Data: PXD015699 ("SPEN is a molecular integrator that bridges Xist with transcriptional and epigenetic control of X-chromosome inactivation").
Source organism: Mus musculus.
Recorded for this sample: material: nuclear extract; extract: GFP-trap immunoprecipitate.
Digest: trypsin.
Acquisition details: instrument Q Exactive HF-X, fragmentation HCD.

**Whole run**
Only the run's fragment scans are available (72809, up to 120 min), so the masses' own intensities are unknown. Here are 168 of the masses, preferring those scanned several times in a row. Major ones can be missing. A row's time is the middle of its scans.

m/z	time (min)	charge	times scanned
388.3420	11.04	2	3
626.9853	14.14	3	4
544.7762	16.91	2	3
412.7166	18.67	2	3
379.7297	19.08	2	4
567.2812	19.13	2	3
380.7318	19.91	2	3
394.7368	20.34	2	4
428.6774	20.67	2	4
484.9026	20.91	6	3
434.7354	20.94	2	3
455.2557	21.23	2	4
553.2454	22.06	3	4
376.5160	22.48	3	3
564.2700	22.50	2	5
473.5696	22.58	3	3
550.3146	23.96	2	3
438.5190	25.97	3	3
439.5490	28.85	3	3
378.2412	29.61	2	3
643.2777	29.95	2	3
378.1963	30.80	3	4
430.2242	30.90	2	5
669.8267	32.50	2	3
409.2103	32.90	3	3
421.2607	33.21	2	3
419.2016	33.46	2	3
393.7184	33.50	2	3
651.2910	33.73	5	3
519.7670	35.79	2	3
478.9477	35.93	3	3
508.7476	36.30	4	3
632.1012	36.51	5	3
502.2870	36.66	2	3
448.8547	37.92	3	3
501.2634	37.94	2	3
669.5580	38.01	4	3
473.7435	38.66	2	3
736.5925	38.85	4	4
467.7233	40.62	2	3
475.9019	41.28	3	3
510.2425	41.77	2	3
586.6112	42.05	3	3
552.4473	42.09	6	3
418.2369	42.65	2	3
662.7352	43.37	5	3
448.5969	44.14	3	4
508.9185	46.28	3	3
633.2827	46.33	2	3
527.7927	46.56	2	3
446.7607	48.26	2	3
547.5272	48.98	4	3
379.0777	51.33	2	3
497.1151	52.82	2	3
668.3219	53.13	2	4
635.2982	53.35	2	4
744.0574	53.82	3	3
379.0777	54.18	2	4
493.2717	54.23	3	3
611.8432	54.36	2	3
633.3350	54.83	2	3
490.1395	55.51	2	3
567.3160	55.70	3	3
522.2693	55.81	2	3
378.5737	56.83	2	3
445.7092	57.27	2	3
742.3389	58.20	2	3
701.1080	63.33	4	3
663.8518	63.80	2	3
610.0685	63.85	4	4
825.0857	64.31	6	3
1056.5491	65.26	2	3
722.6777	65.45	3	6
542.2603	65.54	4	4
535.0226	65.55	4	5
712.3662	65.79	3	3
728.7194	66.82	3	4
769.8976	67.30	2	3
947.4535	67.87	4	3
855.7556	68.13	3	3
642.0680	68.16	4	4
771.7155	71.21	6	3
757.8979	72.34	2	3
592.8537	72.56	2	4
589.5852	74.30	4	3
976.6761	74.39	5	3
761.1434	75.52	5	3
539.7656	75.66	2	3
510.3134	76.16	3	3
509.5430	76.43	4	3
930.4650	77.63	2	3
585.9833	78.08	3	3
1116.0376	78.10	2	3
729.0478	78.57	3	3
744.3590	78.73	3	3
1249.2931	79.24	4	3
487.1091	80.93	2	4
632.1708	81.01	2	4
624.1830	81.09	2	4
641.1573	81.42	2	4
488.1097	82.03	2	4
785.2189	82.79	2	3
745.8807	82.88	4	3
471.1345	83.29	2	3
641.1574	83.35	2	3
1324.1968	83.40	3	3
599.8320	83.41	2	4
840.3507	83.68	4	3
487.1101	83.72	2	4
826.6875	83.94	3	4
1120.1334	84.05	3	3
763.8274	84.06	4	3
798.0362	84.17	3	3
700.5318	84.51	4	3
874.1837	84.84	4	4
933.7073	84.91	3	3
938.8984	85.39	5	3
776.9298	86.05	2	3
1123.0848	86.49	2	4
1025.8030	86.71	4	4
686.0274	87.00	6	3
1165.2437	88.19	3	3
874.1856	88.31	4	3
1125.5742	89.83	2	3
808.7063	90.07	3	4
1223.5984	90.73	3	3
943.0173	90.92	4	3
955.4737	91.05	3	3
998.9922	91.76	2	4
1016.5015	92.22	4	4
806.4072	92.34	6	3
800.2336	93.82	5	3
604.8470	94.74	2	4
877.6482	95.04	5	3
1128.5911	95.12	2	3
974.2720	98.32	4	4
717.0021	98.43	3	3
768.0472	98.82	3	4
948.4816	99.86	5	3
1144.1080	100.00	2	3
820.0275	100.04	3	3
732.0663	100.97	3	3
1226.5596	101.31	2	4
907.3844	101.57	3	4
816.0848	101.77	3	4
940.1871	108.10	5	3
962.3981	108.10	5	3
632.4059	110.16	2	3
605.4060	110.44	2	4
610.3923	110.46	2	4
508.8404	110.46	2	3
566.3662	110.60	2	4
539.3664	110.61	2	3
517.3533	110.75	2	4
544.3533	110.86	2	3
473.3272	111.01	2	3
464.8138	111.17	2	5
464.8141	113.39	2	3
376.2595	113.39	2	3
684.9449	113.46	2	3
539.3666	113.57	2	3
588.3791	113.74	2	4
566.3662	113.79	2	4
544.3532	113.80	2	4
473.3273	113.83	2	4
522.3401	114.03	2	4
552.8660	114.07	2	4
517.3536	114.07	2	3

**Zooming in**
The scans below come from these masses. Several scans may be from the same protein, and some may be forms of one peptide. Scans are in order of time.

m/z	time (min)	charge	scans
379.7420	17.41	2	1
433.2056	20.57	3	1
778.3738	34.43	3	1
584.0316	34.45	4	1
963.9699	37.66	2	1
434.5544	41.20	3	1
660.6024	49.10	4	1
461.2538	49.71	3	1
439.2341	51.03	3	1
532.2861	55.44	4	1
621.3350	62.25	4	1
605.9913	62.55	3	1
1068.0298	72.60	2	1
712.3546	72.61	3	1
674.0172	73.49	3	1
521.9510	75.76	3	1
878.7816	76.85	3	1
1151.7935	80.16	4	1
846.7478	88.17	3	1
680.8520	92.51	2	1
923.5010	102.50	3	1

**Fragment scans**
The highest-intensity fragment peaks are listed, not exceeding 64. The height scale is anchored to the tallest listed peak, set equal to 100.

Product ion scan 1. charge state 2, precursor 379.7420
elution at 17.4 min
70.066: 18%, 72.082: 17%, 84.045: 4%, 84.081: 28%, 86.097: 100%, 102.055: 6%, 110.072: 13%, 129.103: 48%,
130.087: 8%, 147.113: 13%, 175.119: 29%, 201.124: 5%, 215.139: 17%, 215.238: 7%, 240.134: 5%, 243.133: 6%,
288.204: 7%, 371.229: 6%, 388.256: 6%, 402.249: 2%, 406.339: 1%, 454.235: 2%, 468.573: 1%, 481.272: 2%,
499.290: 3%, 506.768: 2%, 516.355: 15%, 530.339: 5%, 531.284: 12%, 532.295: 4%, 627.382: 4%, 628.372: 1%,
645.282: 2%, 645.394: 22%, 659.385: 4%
Match: IEKLGAK
Match confidence: medium, 70%
Peak annotations: [(84.045, "E-H2O immonium"), (84.081, "K-NH3 immonium"), (86.097, "L/I immonium"), (102.055, "E immonium"), (129.103, "y1-H2O"), (130.087, "y1-NH3"), (147.113, "y1"), (201.124, "y2-NH3"), (215.139, "a2"), (243.133, "b2"), (371.229, "b3"), (388.256, "y4"), (516.355, "y5"), (627.382, "y6-H2O"), (628.372, "y6-NH3"), (645.394, "y6")]

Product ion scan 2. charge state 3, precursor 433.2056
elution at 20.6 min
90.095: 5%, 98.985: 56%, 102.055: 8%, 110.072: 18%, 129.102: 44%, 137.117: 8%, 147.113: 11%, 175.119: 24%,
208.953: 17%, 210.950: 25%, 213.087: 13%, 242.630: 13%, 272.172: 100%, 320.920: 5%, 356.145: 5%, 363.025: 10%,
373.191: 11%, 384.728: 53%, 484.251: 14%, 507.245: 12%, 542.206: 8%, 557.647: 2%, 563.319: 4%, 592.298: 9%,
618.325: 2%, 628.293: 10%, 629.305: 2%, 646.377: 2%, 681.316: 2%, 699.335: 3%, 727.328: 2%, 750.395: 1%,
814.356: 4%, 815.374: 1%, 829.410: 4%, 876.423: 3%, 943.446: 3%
Match: SGKPEEADPDPR
Match confidence: fairly high, 90%
Protein: Replication termination factor 2 (Rtf2, Q99K95)
Peak annotations: [(102.055, "E immonium"), (175.119, "y1"), (242.630, "y4++"), (272.172, "y2"), (356.145, "int PEE"), (484.251, "y4"), (542.206, "int PEEAD"), (628.293, "b6"), (681.316, "b7-H2O"), (699.335, "b7"), (814.356, "b8")]

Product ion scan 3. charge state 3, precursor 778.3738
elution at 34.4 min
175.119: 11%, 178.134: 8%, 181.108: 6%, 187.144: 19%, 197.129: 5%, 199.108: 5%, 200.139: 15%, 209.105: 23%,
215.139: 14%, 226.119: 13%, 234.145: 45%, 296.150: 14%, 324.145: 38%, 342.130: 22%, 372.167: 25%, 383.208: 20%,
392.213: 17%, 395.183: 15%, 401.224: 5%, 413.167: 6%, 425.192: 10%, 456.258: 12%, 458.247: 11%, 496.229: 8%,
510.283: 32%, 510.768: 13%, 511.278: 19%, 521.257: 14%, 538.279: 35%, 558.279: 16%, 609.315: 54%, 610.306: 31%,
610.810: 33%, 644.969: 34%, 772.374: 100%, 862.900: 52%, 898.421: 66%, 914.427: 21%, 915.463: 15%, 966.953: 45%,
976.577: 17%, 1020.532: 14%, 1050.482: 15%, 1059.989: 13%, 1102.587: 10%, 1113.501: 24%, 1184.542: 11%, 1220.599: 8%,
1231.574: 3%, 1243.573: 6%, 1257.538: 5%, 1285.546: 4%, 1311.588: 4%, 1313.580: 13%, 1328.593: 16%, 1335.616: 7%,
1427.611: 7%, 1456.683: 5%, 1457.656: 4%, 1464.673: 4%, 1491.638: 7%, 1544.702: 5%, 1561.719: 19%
Match: LTWHAYPEDAENKEKESAKS
Match confidence: high, 99%
Protein: Chromobox protein homolog 5 (Cbx5, Q61686)
Peak annotations: [(181.108, "int HA-CO"), (187.144, "a2"), (197.129, "b2-H2O"), (200.139, "int AK"), (209.105, "int HA"), (215.139, "b2"), (234.145, "y2"), (296.150, "b5-H2O++"), (324.145, "int WH"), (342.130, "int PED"), (372.167, "int HAY"), (383.208, "b3-H2O"), (392.213, "y4"), (395.183, "int WHA"), (401.224, "b3"), (413.167, "int PEDA"), (425.192, "int TWH"), (496.229, "int TWHA"), (510.283, "a4"), (510.768, "y9++"), (521.257, "y5"), (538.279, "b4"), (609.315, "b5"), (610.810, "y11++"), (644.969, "y17+++"), (772.374, "b6"), (862.900, "y15++"), (898.421, "y16++"), (966.953, "y17++"), (1020.532, "y9"), (1050.482, "b18++"), (1059.989, "y18++"), (1113.501, "b9"), (1184.542, "b10"), (1220.599, "y11"), (1313.580, "b11"), (1427.611, "b12"), (1464.673, "y13"), (1544.702, "y14-NH3"), (1561.719, "y14")]

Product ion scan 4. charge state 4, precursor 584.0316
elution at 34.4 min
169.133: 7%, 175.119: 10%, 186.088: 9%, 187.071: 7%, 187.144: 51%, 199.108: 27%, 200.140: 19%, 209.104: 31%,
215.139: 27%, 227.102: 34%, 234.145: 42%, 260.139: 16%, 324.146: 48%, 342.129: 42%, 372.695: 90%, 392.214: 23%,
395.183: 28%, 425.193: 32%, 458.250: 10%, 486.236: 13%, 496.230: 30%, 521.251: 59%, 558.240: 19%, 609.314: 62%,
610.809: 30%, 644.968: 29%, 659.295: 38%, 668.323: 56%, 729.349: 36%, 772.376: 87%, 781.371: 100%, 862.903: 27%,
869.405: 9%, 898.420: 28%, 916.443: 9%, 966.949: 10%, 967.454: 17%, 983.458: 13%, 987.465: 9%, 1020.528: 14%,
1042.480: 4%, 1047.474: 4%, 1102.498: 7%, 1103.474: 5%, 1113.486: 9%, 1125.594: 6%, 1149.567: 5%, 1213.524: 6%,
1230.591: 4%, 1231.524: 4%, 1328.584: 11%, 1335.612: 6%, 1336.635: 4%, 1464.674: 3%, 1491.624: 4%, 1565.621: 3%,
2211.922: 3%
Same neutral mass as scan 3, in a different charge state and at about the same time. The peaks in common include scan 3's y5, y9, y11++, y13, y15++, y16++, y17++ and y17+++.
Match: LTWHAYPEDAENKEKESAKS
Match confidence: high, 99%
Protein: Chromobox protein homolog 5 (Cbx5, Q61686)
Peak annotations: [(187.071, "int DA"), (187.144, "a2"), (199.108, "int PE-CO"), (200.140, "int AK"), (209.104, "int HA"), (215.139, "b2"), (227.102, "int PE"), (234.145, "y2"), (260.139, "y7+++"), (324.146, "int WH"), (342.129, "int PED"), (392.214, "y4"), (395.183, "int WHA"), (425.193, "int TWH"), (496.230, "int TWHA"), (521.251, "y5"), (609.314, "b5"), (610.809, "y11++"), (644.968, "y17+++"), (668.323, "y12++"), (772.376, "b6"), (781.371, "y14++"), (862.903, "y15++"), (898.420, "y16++"), (966.949, "y17++"), (967.454, "y17++ iso1"), (1020.528, "y9"), (1149.567, "y10"), (1464.674, "y13")]

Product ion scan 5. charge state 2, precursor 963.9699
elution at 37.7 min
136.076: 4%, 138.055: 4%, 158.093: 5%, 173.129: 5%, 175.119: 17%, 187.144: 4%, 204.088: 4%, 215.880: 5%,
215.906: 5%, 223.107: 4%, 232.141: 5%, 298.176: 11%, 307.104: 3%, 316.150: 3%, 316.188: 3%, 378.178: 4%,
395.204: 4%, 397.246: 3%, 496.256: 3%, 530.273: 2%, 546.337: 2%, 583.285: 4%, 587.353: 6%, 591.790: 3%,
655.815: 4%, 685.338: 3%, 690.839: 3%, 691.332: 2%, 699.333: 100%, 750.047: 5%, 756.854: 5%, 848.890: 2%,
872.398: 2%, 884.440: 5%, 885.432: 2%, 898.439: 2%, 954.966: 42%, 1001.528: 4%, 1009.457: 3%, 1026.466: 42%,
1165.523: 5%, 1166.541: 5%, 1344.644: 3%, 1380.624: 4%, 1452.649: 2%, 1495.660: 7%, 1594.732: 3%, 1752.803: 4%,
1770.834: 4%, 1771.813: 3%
Match: LTTVDSQRPGGMTSTYGR
Match confidence: high, 99%
Protein: Transcription elongation factor SPT5 (Supt5h, O55201)
Peak annotations: [(136.076, "Y immonium"), (158.093, "y1-NH3"), (175.119, "y1"), (187.144, "a2"), (232.141, "y2"), (298.176, "b3-H2O"), (316.150, "int TVD"), (316.188, "b3"), (378.178, "y3-NH3"), (395.204, "y3"), (397.246, "b4-H2O"), (496.256, "y4"), (530.273, "b5"), (583.285, "y5"), (591.790, "y11++"), (655.815, "y12++"), (699.333, "y13++"), (756.854, "y14++"), (872.398, "y8"), (884.440, "b8-NH3"), (954.966, "parent-H2O++"), (1009.457, "y10-NH3"), (1026.466, "y10"), (1344.644, "b13"), (1380.624, "y13-NH3"), (1495.660, "y14-NH3"), (1594.732, "y15-NH3"), (1752.803, "b17")]

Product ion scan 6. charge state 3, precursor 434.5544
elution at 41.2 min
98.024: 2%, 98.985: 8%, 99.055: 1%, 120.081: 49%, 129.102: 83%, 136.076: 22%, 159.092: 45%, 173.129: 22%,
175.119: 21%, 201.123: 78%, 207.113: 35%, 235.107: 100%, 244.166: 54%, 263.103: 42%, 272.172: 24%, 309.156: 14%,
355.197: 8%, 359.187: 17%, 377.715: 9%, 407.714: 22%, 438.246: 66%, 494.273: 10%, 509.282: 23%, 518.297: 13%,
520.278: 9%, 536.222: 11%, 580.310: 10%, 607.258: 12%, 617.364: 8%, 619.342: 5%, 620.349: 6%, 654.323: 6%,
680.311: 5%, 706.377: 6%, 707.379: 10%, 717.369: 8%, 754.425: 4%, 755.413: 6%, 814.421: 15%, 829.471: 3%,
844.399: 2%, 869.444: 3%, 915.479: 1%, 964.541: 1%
Match: SFTPDHVVYAR[Label:13C(6)15N(4)]
Match confidence: high, 98%
Protein: Caveolae-associated protein 1 (Cavin1, O54724)
Peak annotations: [(120.081, "F immonium"), (136.076, "Y immonium"), (207.113, "a2"), (235.107, "b2"), (377.715, "y6++"), (518.297, "y4"), (617.364, "y5"), (754.425, "y6"), (869.444, "y7")]

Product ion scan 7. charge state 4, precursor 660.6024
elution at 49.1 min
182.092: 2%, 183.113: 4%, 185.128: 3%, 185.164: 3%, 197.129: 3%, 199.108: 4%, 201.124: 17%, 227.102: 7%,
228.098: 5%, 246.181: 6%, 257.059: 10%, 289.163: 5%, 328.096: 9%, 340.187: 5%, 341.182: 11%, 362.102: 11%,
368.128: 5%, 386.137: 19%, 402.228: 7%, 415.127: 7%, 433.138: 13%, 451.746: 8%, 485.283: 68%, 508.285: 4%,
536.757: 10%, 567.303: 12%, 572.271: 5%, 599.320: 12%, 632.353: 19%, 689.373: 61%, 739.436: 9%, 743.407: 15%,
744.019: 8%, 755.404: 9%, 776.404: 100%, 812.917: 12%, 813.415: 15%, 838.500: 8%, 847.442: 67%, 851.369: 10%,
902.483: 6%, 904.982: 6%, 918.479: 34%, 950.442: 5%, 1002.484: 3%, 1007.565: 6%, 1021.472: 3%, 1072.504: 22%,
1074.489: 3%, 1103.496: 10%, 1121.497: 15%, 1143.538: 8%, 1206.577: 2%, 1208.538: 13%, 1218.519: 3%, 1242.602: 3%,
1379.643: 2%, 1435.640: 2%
Match: KDNRFAVALDSDQNNIHVKDIVK
Match confidence: fairly high, 90%
Protein: Transcription elongation factor SPT5 (Supt5h, O55201)
Peak annotations: [(227.102, "b2-NH3"), (246.181, "y2"), (451.746, "b8++"), (508.285, "b9++"), (755.404, "y13++"), (812.917, "y14++"), (813.415, "y14++ iso1"), (902.483, "b8"), (904.982, "y16++")]

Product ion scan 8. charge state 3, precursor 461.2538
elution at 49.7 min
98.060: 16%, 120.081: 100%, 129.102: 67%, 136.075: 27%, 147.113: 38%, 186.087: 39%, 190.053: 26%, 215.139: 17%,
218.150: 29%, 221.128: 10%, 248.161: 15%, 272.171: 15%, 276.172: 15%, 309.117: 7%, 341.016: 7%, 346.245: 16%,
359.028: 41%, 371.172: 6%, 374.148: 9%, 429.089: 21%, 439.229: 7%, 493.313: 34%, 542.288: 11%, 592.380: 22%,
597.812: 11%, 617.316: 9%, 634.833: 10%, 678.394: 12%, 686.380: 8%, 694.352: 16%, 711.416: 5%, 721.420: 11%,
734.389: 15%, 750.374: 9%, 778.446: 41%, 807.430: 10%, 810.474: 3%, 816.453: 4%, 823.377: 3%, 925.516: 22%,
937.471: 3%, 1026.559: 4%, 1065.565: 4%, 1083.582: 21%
Match: IGQGTFGEVFKAK
Match confidence: high, 99%
Protein: Cyclin-dependent kinase 9 (Cdk9, Q99J95)
Peak annotations: [(120.081, "F immonium"), (129.102, "y1-H2O"), (147.113, "y1"), (186.087, "int GQ"), (218.150, "y2"), (276.172, "int FK"), (346.245, "y3"), (439.229, "b5-H2O"), (493.313, "y4"), (592.380, "y5"), (597.812, "y11-NH3++"), (634.833, "y12++"), (721.420, "y6"), (778.446, "y7"), (925.516, "y8"), (1026.559, "y9"), (1065.565, "y10-H2O"), (1083.582, "y10")]

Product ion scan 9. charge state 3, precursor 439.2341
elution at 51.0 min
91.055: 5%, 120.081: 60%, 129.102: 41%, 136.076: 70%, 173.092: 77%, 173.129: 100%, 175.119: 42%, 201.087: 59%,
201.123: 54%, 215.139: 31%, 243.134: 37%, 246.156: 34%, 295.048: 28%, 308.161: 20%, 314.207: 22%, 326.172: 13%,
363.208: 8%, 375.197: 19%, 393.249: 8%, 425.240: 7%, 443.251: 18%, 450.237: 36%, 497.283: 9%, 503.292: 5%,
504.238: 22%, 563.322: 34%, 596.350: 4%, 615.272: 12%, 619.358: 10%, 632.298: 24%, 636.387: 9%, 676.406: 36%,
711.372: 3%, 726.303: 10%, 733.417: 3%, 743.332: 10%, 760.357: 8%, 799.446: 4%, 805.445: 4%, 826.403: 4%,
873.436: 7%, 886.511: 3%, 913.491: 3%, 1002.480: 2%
Match: SLLEIQQEEAR
Match confidence: high, 99%
Protein: GRB10-interacting GYF protein 2 (Gigyf2, Q6Y7W8)
Peak annotations: [(173.129, "a2"), (175.119, "y1"), (201.123, "b2"), (246.156, "y2"), (314.207, "b3"), (375.197, "y3"), (425.240, "b4-H2O"), (443.251, "b4"), (504.238, "y4"), (615.272, "y5-NH3"), (632.298, "y5"), (743.332, "y6-NH3"), (760.357, "y6"), (873.436, "y7"), (1002.480, "y8")]

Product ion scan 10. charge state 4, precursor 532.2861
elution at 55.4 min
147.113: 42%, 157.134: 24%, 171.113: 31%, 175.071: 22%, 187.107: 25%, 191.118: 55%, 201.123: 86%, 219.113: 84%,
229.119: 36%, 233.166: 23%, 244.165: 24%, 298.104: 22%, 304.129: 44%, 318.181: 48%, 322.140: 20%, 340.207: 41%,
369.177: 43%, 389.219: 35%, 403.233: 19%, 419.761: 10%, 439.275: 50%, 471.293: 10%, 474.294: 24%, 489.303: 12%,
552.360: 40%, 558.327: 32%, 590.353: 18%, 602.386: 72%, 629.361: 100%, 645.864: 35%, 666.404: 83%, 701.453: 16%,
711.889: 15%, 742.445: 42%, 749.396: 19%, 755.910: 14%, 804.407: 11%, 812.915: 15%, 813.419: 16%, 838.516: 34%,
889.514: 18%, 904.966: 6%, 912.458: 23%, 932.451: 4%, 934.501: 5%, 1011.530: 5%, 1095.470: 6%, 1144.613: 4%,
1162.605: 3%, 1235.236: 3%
Match: FAVALDSDQNNIHVKDIVK
Match confidence: high, 99%
Protein: Transcription elongation factor SPT5 (Supt5h, O55201)
Peak annotations: [(147.113, "y1"), (191.118, "a2"), (219.113, "b2"), (318.181, "b3"), (389.219, "b4"), (419.761, "y7++"), (474.294, "y4"), (590.353, "y10++"), (602.386, "y5"), (645.864, "y11-NH3++"), (701.453, "y6"), (711.889, "y12++"), (804.407, "y14-NH3++"), (812.915, "y14++"), (813.419, "y14++ iso1"), (838.516, "y7")]

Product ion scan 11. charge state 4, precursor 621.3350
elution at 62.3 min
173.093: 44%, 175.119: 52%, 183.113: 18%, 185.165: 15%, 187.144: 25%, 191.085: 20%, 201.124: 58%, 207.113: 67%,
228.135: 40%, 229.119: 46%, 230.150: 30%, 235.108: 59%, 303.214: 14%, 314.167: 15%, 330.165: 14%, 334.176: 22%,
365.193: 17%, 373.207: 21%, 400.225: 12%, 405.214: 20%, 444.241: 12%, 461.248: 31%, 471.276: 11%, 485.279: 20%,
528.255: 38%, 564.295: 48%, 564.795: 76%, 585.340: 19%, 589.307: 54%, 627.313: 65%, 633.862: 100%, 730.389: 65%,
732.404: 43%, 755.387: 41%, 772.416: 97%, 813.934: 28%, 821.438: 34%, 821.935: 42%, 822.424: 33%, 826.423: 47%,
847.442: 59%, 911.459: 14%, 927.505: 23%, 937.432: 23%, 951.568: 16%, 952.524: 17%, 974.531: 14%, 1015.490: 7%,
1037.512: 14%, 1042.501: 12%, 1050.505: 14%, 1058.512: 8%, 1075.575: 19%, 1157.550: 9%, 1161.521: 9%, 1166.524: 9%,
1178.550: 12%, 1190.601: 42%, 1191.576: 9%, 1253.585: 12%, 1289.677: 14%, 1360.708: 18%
Match: HNIYVQAINYPTVPRGEELLR
Match confidence: high, 99%
Protein: 5-aminolevulinate synthase, non-specific, mitochondrial (Alas1, Q8VC19)
Peak annotations: [(175.119, "y1"), (314.167, "b5++"), (365.193, "b3"), (461.248, "b8-H2O++"), (485.279, "y8++"), (528.255, "b4"), (585.340, "y10++"), (633.862, "y11++"), (755.387, "b6"), (772.416, "y13++"), (826.423, "b7"), (952.524, "y8-NH3")]

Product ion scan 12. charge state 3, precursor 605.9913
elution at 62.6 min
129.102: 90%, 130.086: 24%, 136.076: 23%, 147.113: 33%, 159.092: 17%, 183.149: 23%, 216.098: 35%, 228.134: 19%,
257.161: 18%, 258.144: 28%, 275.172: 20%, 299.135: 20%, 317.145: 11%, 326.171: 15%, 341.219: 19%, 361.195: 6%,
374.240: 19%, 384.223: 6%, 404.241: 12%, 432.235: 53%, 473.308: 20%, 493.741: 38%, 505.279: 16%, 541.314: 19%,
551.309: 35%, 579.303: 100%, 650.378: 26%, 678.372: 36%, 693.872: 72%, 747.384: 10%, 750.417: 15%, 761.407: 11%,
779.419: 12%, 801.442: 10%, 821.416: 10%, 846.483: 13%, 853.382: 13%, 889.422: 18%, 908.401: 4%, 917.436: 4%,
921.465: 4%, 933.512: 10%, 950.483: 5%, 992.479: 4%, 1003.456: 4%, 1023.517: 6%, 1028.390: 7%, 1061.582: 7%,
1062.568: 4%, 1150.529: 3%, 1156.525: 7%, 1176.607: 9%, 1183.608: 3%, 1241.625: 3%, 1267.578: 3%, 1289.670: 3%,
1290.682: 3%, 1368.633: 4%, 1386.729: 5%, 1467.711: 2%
Match: SQTLPLDQSPFRELGK
Match confidence: high, 99%
Protein: Breast cancer type 2 susceptibility protein homolog (Brca2, P97929)
Peak annotations: [(129.102, "y1-H2O"), (130.086, "y1-NH3"), (147.113, "y1"), (216.098, "b2"), (299.135, "b3-H2O"), (317.145, "b3"), (326.171, "int PLD"), (693.872, "y12++"), (750.417, "y13++"), (846.483, "y7"), (933.512, "y8"), (1061.582, "y9"), (1176.607, "y10"), (1289.670, "y11"), (1290.682, "y11 iso1"), (1386.729, "y12")]

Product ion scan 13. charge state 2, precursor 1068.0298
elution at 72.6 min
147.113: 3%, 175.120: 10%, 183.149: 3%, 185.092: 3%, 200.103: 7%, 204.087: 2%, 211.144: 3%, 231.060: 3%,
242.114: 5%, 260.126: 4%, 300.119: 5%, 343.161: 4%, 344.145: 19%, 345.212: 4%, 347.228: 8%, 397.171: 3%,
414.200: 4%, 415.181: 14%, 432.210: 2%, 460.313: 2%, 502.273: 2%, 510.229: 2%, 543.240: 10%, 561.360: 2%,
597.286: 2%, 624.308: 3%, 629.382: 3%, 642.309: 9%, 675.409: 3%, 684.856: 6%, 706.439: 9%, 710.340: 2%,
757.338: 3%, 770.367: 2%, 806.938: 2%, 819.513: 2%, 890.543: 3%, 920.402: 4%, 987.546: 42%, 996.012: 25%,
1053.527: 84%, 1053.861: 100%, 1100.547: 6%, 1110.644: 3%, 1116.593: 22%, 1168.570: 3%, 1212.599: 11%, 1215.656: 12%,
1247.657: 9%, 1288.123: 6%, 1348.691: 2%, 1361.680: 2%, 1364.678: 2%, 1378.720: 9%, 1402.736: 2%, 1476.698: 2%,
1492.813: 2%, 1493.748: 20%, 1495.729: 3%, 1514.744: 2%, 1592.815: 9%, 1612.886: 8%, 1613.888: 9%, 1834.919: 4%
Match: DDIAQVDYVEPSQNTISLK
Match confidence: high, 99%
Protein: Transcription elongation factor SPT5 (Supt5h, O55201)
Peak annotations: [(147.113, "y1"), (231.060, "b2"), (343.161, "int QVD"), (344.145, "b3"), (347.228, "y3"), (397.171, "b4-H2O"), (414.200, "int AQVD"), (415.181, "b4"), (460.313, "y4"), (543.240, "b5"), (561.360, "y5"), (642.309, "b6"), (675.409, "y6"), (757.338, "b7"), (920.402, "b8"), (987.546, "y9"), (1116.593, "y10"), (1215.656, "y11"), (1378.720, "y12"), (1493.748, "y13"), (1592.815, "y14")]
Likely interfering peptide: TTGIVM[Oxidation]DSGDGVTHTVPIYEGYALPHAILR (3+), giving y1 175.120, b3 260.126, y6 706.439, y10 1110.644, y14 1612.886

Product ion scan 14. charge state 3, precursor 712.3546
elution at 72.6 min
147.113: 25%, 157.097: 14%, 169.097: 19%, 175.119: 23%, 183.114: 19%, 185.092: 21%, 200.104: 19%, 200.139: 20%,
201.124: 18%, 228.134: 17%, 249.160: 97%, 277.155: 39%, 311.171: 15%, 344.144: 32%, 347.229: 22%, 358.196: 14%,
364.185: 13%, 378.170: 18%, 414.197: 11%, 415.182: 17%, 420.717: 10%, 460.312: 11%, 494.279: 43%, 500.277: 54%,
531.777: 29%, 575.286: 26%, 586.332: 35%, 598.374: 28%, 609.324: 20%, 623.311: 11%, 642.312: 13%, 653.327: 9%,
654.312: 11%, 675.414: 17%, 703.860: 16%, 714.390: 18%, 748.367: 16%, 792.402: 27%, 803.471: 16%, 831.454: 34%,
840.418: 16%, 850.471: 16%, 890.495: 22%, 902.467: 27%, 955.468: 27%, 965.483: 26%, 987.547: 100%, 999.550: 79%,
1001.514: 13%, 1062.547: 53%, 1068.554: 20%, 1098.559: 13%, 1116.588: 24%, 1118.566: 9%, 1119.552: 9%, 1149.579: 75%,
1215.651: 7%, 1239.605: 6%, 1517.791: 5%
The same neutral mass as scan 13, at another charge and at about the same time. The peaks in common include scan 13's b6, y1, y3, y4, y6, y9, y10 and y11.
Match: DDIAQVDYVEPSQNTISLK
Match confidence: high, 99%
Protein: Transcription elongation factor SPT5 (Supt5h, O55201)
Peak annotations: [(147.113, "y1"), (344.144, "b3"), (347.229, "y3"), (414.197, "int AQVD"), (415.182, "b4"), (460.312, "y4"), (494.279, "y9++"), (642.312, "b6"), (675.414, "y6"), (803.471, "y7"), (890.495, "y8"), (987.547, "y9"), (1001.514, "y18-H2O++"), (1116.588, "y10"), (1215.651, "y11")]

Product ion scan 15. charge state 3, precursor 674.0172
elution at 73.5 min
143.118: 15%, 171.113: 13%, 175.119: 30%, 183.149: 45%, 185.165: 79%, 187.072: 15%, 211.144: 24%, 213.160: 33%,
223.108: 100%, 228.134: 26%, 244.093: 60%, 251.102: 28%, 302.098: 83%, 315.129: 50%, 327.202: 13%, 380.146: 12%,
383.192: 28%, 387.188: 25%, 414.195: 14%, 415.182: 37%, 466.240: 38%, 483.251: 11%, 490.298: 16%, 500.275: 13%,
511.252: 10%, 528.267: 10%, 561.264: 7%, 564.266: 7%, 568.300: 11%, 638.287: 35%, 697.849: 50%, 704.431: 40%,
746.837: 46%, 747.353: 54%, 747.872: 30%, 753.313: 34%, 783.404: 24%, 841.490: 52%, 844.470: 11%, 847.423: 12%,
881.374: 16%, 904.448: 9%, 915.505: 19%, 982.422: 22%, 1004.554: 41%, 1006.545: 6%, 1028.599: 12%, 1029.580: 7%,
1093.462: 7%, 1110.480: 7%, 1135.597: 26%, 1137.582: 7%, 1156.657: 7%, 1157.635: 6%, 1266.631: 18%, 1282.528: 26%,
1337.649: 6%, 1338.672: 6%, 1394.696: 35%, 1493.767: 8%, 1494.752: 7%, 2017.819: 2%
Match: VLNEAVGAMMYHTITLTR
Match confidence: high, 99%
Protein: C-terminal-binding protein 2 (Ctbp2, P56546)
Peak annotations: [(175.119, "y1"), (185.165, "a2"), (213.160, "b2"), (228.134, "int AVG"), (315.129, "int NEA"), (327.202, "b3"), (414.195, "int NEAV"), (490.298, "y4"), (568.300, "y9++"), (697.849, "y12++"), (704.431, "y6"), (841.490, "y7"), (847.423, "y15++"), (904.448, "y16++"), (1004.554, "y8"), (1135.597, "y9"), (1266.631, "y10"), (1394.696, "y12"), (1493.767, "y13")]
Likely interfering peptide: ADDLLPLGDQTQDGDFGSR (3+), giving b2 187.072, b3 302.098, b4 415.182, y4 466.240, b5 528.267, y6 638.287, y7 753.313, y8 881.374, y9 982.422, y10 1110.480, y12 1282.528

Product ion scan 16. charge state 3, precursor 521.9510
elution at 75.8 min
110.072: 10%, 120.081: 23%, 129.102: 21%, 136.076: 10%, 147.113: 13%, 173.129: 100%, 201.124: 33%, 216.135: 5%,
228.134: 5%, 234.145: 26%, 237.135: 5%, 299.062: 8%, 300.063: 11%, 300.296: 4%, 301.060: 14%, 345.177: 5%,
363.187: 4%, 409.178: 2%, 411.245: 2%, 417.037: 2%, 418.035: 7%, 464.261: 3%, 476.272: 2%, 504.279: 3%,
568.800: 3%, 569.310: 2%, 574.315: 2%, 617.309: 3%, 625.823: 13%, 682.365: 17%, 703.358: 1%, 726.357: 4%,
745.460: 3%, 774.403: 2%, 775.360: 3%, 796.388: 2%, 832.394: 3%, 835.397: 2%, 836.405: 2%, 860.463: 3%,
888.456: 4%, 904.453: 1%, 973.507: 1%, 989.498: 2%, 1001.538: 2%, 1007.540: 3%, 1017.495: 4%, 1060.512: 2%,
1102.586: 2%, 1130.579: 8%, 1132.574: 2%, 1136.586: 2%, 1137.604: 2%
Match: SLLNEFDRIIESK
Match confidence: high, 99%
Protein: Breast cancer type 2 susceptibility protein homolog (Brca2, P97929)
Peak annotations: [(120.081, "F immonium"), (129.102, "y1-H2O"), (147.113, "y1"), (173.129, "a2"), (201.124, "b2"), (216.135, "y2-H2O"), (228.134, "int LN"), (234.145, "y2"), (345.177, "y3-H2O"), (363.187, "y3"), (476.272, "y4"), (504.279, "y8++"), (568.800, "y9++"), (617.309, "y10-NH3++"), (625.823, "y10++"), (682.365, "y11++"), (745.460, "y6"), (1136.586, "y9")]

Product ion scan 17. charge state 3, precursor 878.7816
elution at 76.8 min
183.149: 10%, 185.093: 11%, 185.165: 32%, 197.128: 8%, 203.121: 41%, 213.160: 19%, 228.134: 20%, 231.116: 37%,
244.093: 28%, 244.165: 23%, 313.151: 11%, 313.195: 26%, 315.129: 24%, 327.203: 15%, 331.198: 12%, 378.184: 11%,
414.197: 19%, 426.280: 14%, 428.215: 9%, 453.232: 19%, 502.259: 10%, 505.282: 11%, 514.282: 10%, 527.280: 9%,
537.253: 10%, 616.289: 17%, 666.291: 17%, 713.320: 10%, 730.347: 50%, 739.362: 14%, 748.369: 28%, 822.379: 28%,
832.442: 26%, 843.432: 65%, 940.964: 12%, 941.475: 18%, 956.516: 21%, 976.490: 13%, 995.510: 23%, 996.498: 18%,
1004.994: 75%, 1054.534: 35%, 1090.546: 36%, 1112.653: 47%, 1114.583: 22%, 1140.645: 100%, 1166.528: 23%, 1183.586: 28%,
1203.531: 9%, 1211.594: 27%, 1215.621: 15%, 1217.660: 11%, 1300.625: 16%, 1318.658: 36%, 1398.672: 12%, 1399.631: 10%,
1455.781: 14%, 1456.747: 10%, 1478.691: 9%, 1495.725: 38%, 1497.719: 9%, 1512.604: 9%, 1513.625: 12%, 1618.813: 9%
Compared with scan 15, the neutral mass is about 614.29 Da heavier. The peaks in common include that scan's b2 and b3. Moved by the same mass, divided by the ion's charge: that scan's y7 to 1455.781 (y12 here), y8 to 1618.813 (y13 here), y12++ to 1004.994 (y17++ here), y16++ to 1211.594 (y21++ here).
Match: VLNEAVGAMMYHTITLTREDLEK
Match confidence: fairly high, 90%
Protein: C-terminal-binding protein 2 (Ctbp2, P56546)
Peak annotations: [(185.165, "a2"), (213.160, "b2"), (228.134, "int AVG"), (315.129, "int NEA"), (327.203, "b3"), (414.197, "int NEAV"), (428.215, "int LNEA"), (527.280, "b5"), (616.289, "y5-NH3"), (940.964, "y15++"), (976.490, "y16++"), (996.498, "y17-NH3++"), (1004.994, "y17++"), (1054.534, "y18++"), (1211.594, "y21++"), (1217.660, "y10"), (1399.631, "b13-H2O"), (1455.781, "y12"), (1618.813, "y13")]

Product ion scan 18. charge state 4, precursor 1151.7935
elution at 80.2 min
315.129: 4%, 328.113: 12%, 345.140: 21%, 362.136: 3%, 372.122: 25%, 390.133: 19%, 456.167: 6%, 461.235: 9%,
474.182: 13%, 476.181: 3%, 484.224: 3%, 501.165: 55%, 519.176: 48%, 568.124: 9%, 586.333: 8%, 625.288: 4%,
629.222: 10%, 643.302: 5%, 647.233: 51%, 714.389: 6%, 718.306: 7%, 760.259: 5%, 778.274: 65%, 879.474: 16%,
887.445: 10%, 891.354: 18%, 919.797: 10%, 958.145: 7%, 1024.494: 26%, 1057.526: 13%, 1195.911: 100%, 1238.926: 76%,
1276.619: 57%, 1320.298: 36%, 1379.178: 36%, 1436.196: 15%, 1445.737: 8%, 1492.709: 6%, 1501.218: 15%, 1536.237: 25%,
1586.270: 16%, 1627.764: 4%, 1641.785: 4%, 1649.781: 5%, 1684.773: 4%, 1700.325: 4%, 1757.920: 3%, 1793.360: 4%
Match: [Acetyl]-MESEQMLEGQTQVAENPHSEYGLTDSVERIVENEKINAEK
Match confidence: fairly high, 90%
Protein: Protein dpy-30 homolog (Dpy30, Q99LT0)
Peak annotations: [(315.129, "int EGQ"), (345.140, "int SEQ"), (362.136, "a3"), (372.122, "b3-H2O"), (390.133, "b3"), (461.235, "y4"), (474.182, "int ESEQ"), (476.181, "int SEQM"), (501.165, "b4-H2O"), (519.176, "b4"), (629.222, "b5-H2O"), (647.233, "b5"), (760.259, "b6-H2O"), (778.274, "b6"), (879.474, "y15++"), (887.445, "y23+++"), (891.354, "b7"), (919.797, "y24+++"), (1024.494, "y27+++"), (1057.526, "y28+++"), (1379.178, "y24++"), (1436.196, "y25++"), (1536.237, "y27++"), (1649.781, "y29++"), (1700.325, "y30++"), (1757.920, "y15")]

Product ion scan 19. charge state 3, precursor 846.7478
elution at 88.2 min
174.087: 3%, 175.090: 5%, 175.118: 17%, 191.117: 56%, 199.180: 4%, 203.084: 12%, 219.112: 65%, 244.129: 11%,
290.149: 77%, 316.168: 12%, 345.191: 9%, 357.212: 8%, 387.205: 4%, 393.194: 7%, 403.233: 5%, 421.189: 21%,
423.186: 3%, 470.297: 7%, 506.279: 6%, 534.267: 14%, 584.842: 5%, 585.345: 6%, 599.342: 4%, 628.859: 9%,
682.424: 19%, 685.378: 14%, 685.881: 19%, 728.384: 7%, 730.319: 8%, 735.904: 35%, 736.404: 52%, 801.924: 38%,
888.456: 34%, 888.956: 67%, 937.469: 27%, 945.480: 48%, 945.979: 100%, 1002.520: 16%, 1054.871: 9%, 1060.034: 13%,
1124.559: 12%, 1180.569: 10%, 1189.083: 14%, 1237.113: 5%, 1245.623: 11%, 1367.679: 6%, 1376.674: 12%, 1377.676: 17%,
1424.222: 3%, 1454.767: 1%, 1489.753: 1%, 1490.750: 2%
Match: unknown
Seems to contain ions of: AFAMIIDKLEEDINSSMTNSTAASRPPVTLR (4+), giving y1 175.118, b2 219.112, b3 290.149, b4 421.189, y6 682.424, b12 1376.674, b13 1489.753

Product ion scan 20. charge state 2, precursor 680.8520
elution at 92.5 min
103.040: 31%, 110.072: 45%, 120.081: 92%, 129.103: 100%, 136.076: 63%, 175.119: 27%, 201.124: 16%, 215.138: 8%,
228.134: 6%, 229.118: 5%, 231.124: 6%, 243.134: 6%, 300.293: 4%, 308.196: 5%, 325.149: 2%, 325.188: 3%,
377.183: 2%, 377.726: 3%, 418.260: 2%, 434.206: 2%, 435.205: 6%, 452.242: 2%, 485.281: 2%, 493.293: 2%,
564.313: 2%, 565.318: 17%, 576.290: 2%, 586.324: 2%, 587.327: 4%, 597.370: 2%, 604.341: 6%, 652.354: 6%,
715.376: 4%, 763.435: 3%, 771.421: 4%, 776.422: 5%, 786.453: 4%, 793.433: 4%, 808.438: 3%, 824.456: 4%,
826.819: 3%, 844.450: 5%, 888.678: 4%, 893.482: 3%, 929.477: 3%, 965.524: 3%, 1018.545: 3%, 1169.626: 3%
Match: no peptide assigned

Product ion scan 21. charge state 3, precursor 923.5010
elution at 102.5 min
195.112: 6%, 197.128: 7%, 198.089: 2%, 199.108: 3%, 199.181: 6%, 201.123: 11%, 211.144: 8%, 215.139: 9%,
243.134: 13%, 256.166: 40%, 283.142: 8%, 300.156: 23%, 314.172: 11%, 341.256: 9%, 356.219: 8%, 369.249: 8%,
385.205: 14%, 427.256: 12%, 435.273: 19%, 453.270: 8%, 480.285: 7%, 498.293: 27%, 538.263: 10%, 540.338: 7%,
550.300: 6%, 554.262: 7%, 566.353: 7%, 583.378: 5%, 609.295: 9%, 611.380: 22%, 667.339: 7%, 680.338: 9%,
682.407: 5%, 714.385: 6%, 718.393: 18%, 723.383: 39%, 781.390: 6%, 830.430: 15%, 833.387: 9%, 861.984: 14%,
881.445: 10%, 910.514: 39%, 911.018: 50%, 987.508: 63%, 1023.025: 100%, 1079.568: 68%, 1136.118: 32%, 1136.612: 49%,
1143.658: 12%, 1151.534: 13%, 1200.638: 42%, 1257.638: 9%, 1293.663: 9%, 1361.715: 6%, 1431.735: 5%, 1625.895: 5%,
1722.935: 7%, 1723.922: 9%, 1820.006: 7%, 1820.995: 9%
Match: LAALELLASNIVDAQNSRPIEDLFR
Match confidence: fairly high, 90%
Protein: Proline and serine-rich protein 1 (Proser1, Q5PRE5)
Peak annotations: [(211.144, "int PI"), (215.139, "int LE-CO"), (243.134, "int LE"), (256.166, "b3"), (314.172, "int ALE"), (341.256, "a4"), (356.219, "int LEL"), (369.249, "b4"), (427.256, "int ALEL"), (435.273, "y3"), (480.285, "b5-H2O"), (498.293, "b5"), (550.300, "y4"), (611.380, "b6"), (714.385, "y12-H2O++"), (723.383, "y12++"), (830.430, "y14++"), (987.508, "y17++"), (1023.025, "y18++"), (1079.568, "y19++"), (1136.118, "y20++"), (1136.612, "y20++ iso1"), (1200.638, "y21++"), (1723.922, "b17")]

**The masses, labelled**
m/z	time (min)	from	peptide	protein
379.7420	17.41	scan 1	IEKLGAK (uncertain)	-
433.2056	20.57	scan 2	SGKPEEADPDPR	Rtf2
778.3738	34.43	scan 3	LTWHAYPEDAENKEKESAKS	Cbx5
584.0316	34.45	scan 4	LTWHAYPEDAENKEKESAKS	Cbx5
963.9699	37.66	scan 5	LTTVDSQRPGGMTSTYGR	Supt5h
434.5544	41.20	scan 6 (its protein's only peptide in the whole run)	SFTPDHVVYAR[Label:13C(6)15N(4)]	Cavin1 (rests on one peptide)
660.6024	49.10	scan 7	KDNRFAVALDSDQNNIHVKDIVK	Supt5h
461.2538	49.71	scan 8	IGQGTFGEVFKAK	Cdk9
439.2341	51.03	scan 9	SLLEIQQEEAR	Gigyf2
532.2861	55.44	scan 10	FAVALDSDQNNIHVKDIVK	Supt5h
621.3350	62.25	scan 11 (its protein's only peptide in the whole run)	HNIYVQAINYPTVPRGEELLR	Alas1 (rests on one peptide)
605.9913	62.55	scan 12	SQTLPLDQSPFRELGK	Brca2
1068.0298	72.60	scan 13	DDIAQVDYVEPSQNTISLK	Supt5h
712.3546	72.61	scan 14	DDIAQVDYVEPSQNTISLK	Supt5h
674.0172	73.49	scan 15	VLNEAVGAMMYHTITLTR	Ctbp2
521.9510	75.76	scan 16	SLLNEFDRIIESK	Brca2
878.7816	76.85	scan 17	VLNEAVGAMMYHTITLTREDLEK	Ctbp2
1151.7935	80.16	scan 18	[Acetyl]-MESEQMLEGQTQVAENPHSEYGLTDSVERIVENEKINAEK	Dpy30
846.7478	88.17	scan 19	unlabelled	-
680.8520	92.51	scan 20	unlabelled	-
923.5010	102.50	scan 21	LAALELLASNIVDAQNSRPIEDLFR	Proser1

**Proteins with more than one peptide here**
- Scans 5, 7, 10, 13 and 14: 4 peptides of Transcription elongation factor SPT5 (Supt5h, O55201). These scans cover residues 286-304, 577-599 and 744-761 of its 1082 residues.
- Scans 12 and 16: 2 peptides of Breast cancer type 2 susceptibility protein homolog (Brca2, P97929). These scans cover residues 85-100 and 2236-2248 of its 3329 residues.
- Scans 15 and 17: 2 peptides of C-terminal-binding protein 2 (Ctbp2, P56546). These scans cover residues 72-94 of its 445 residues.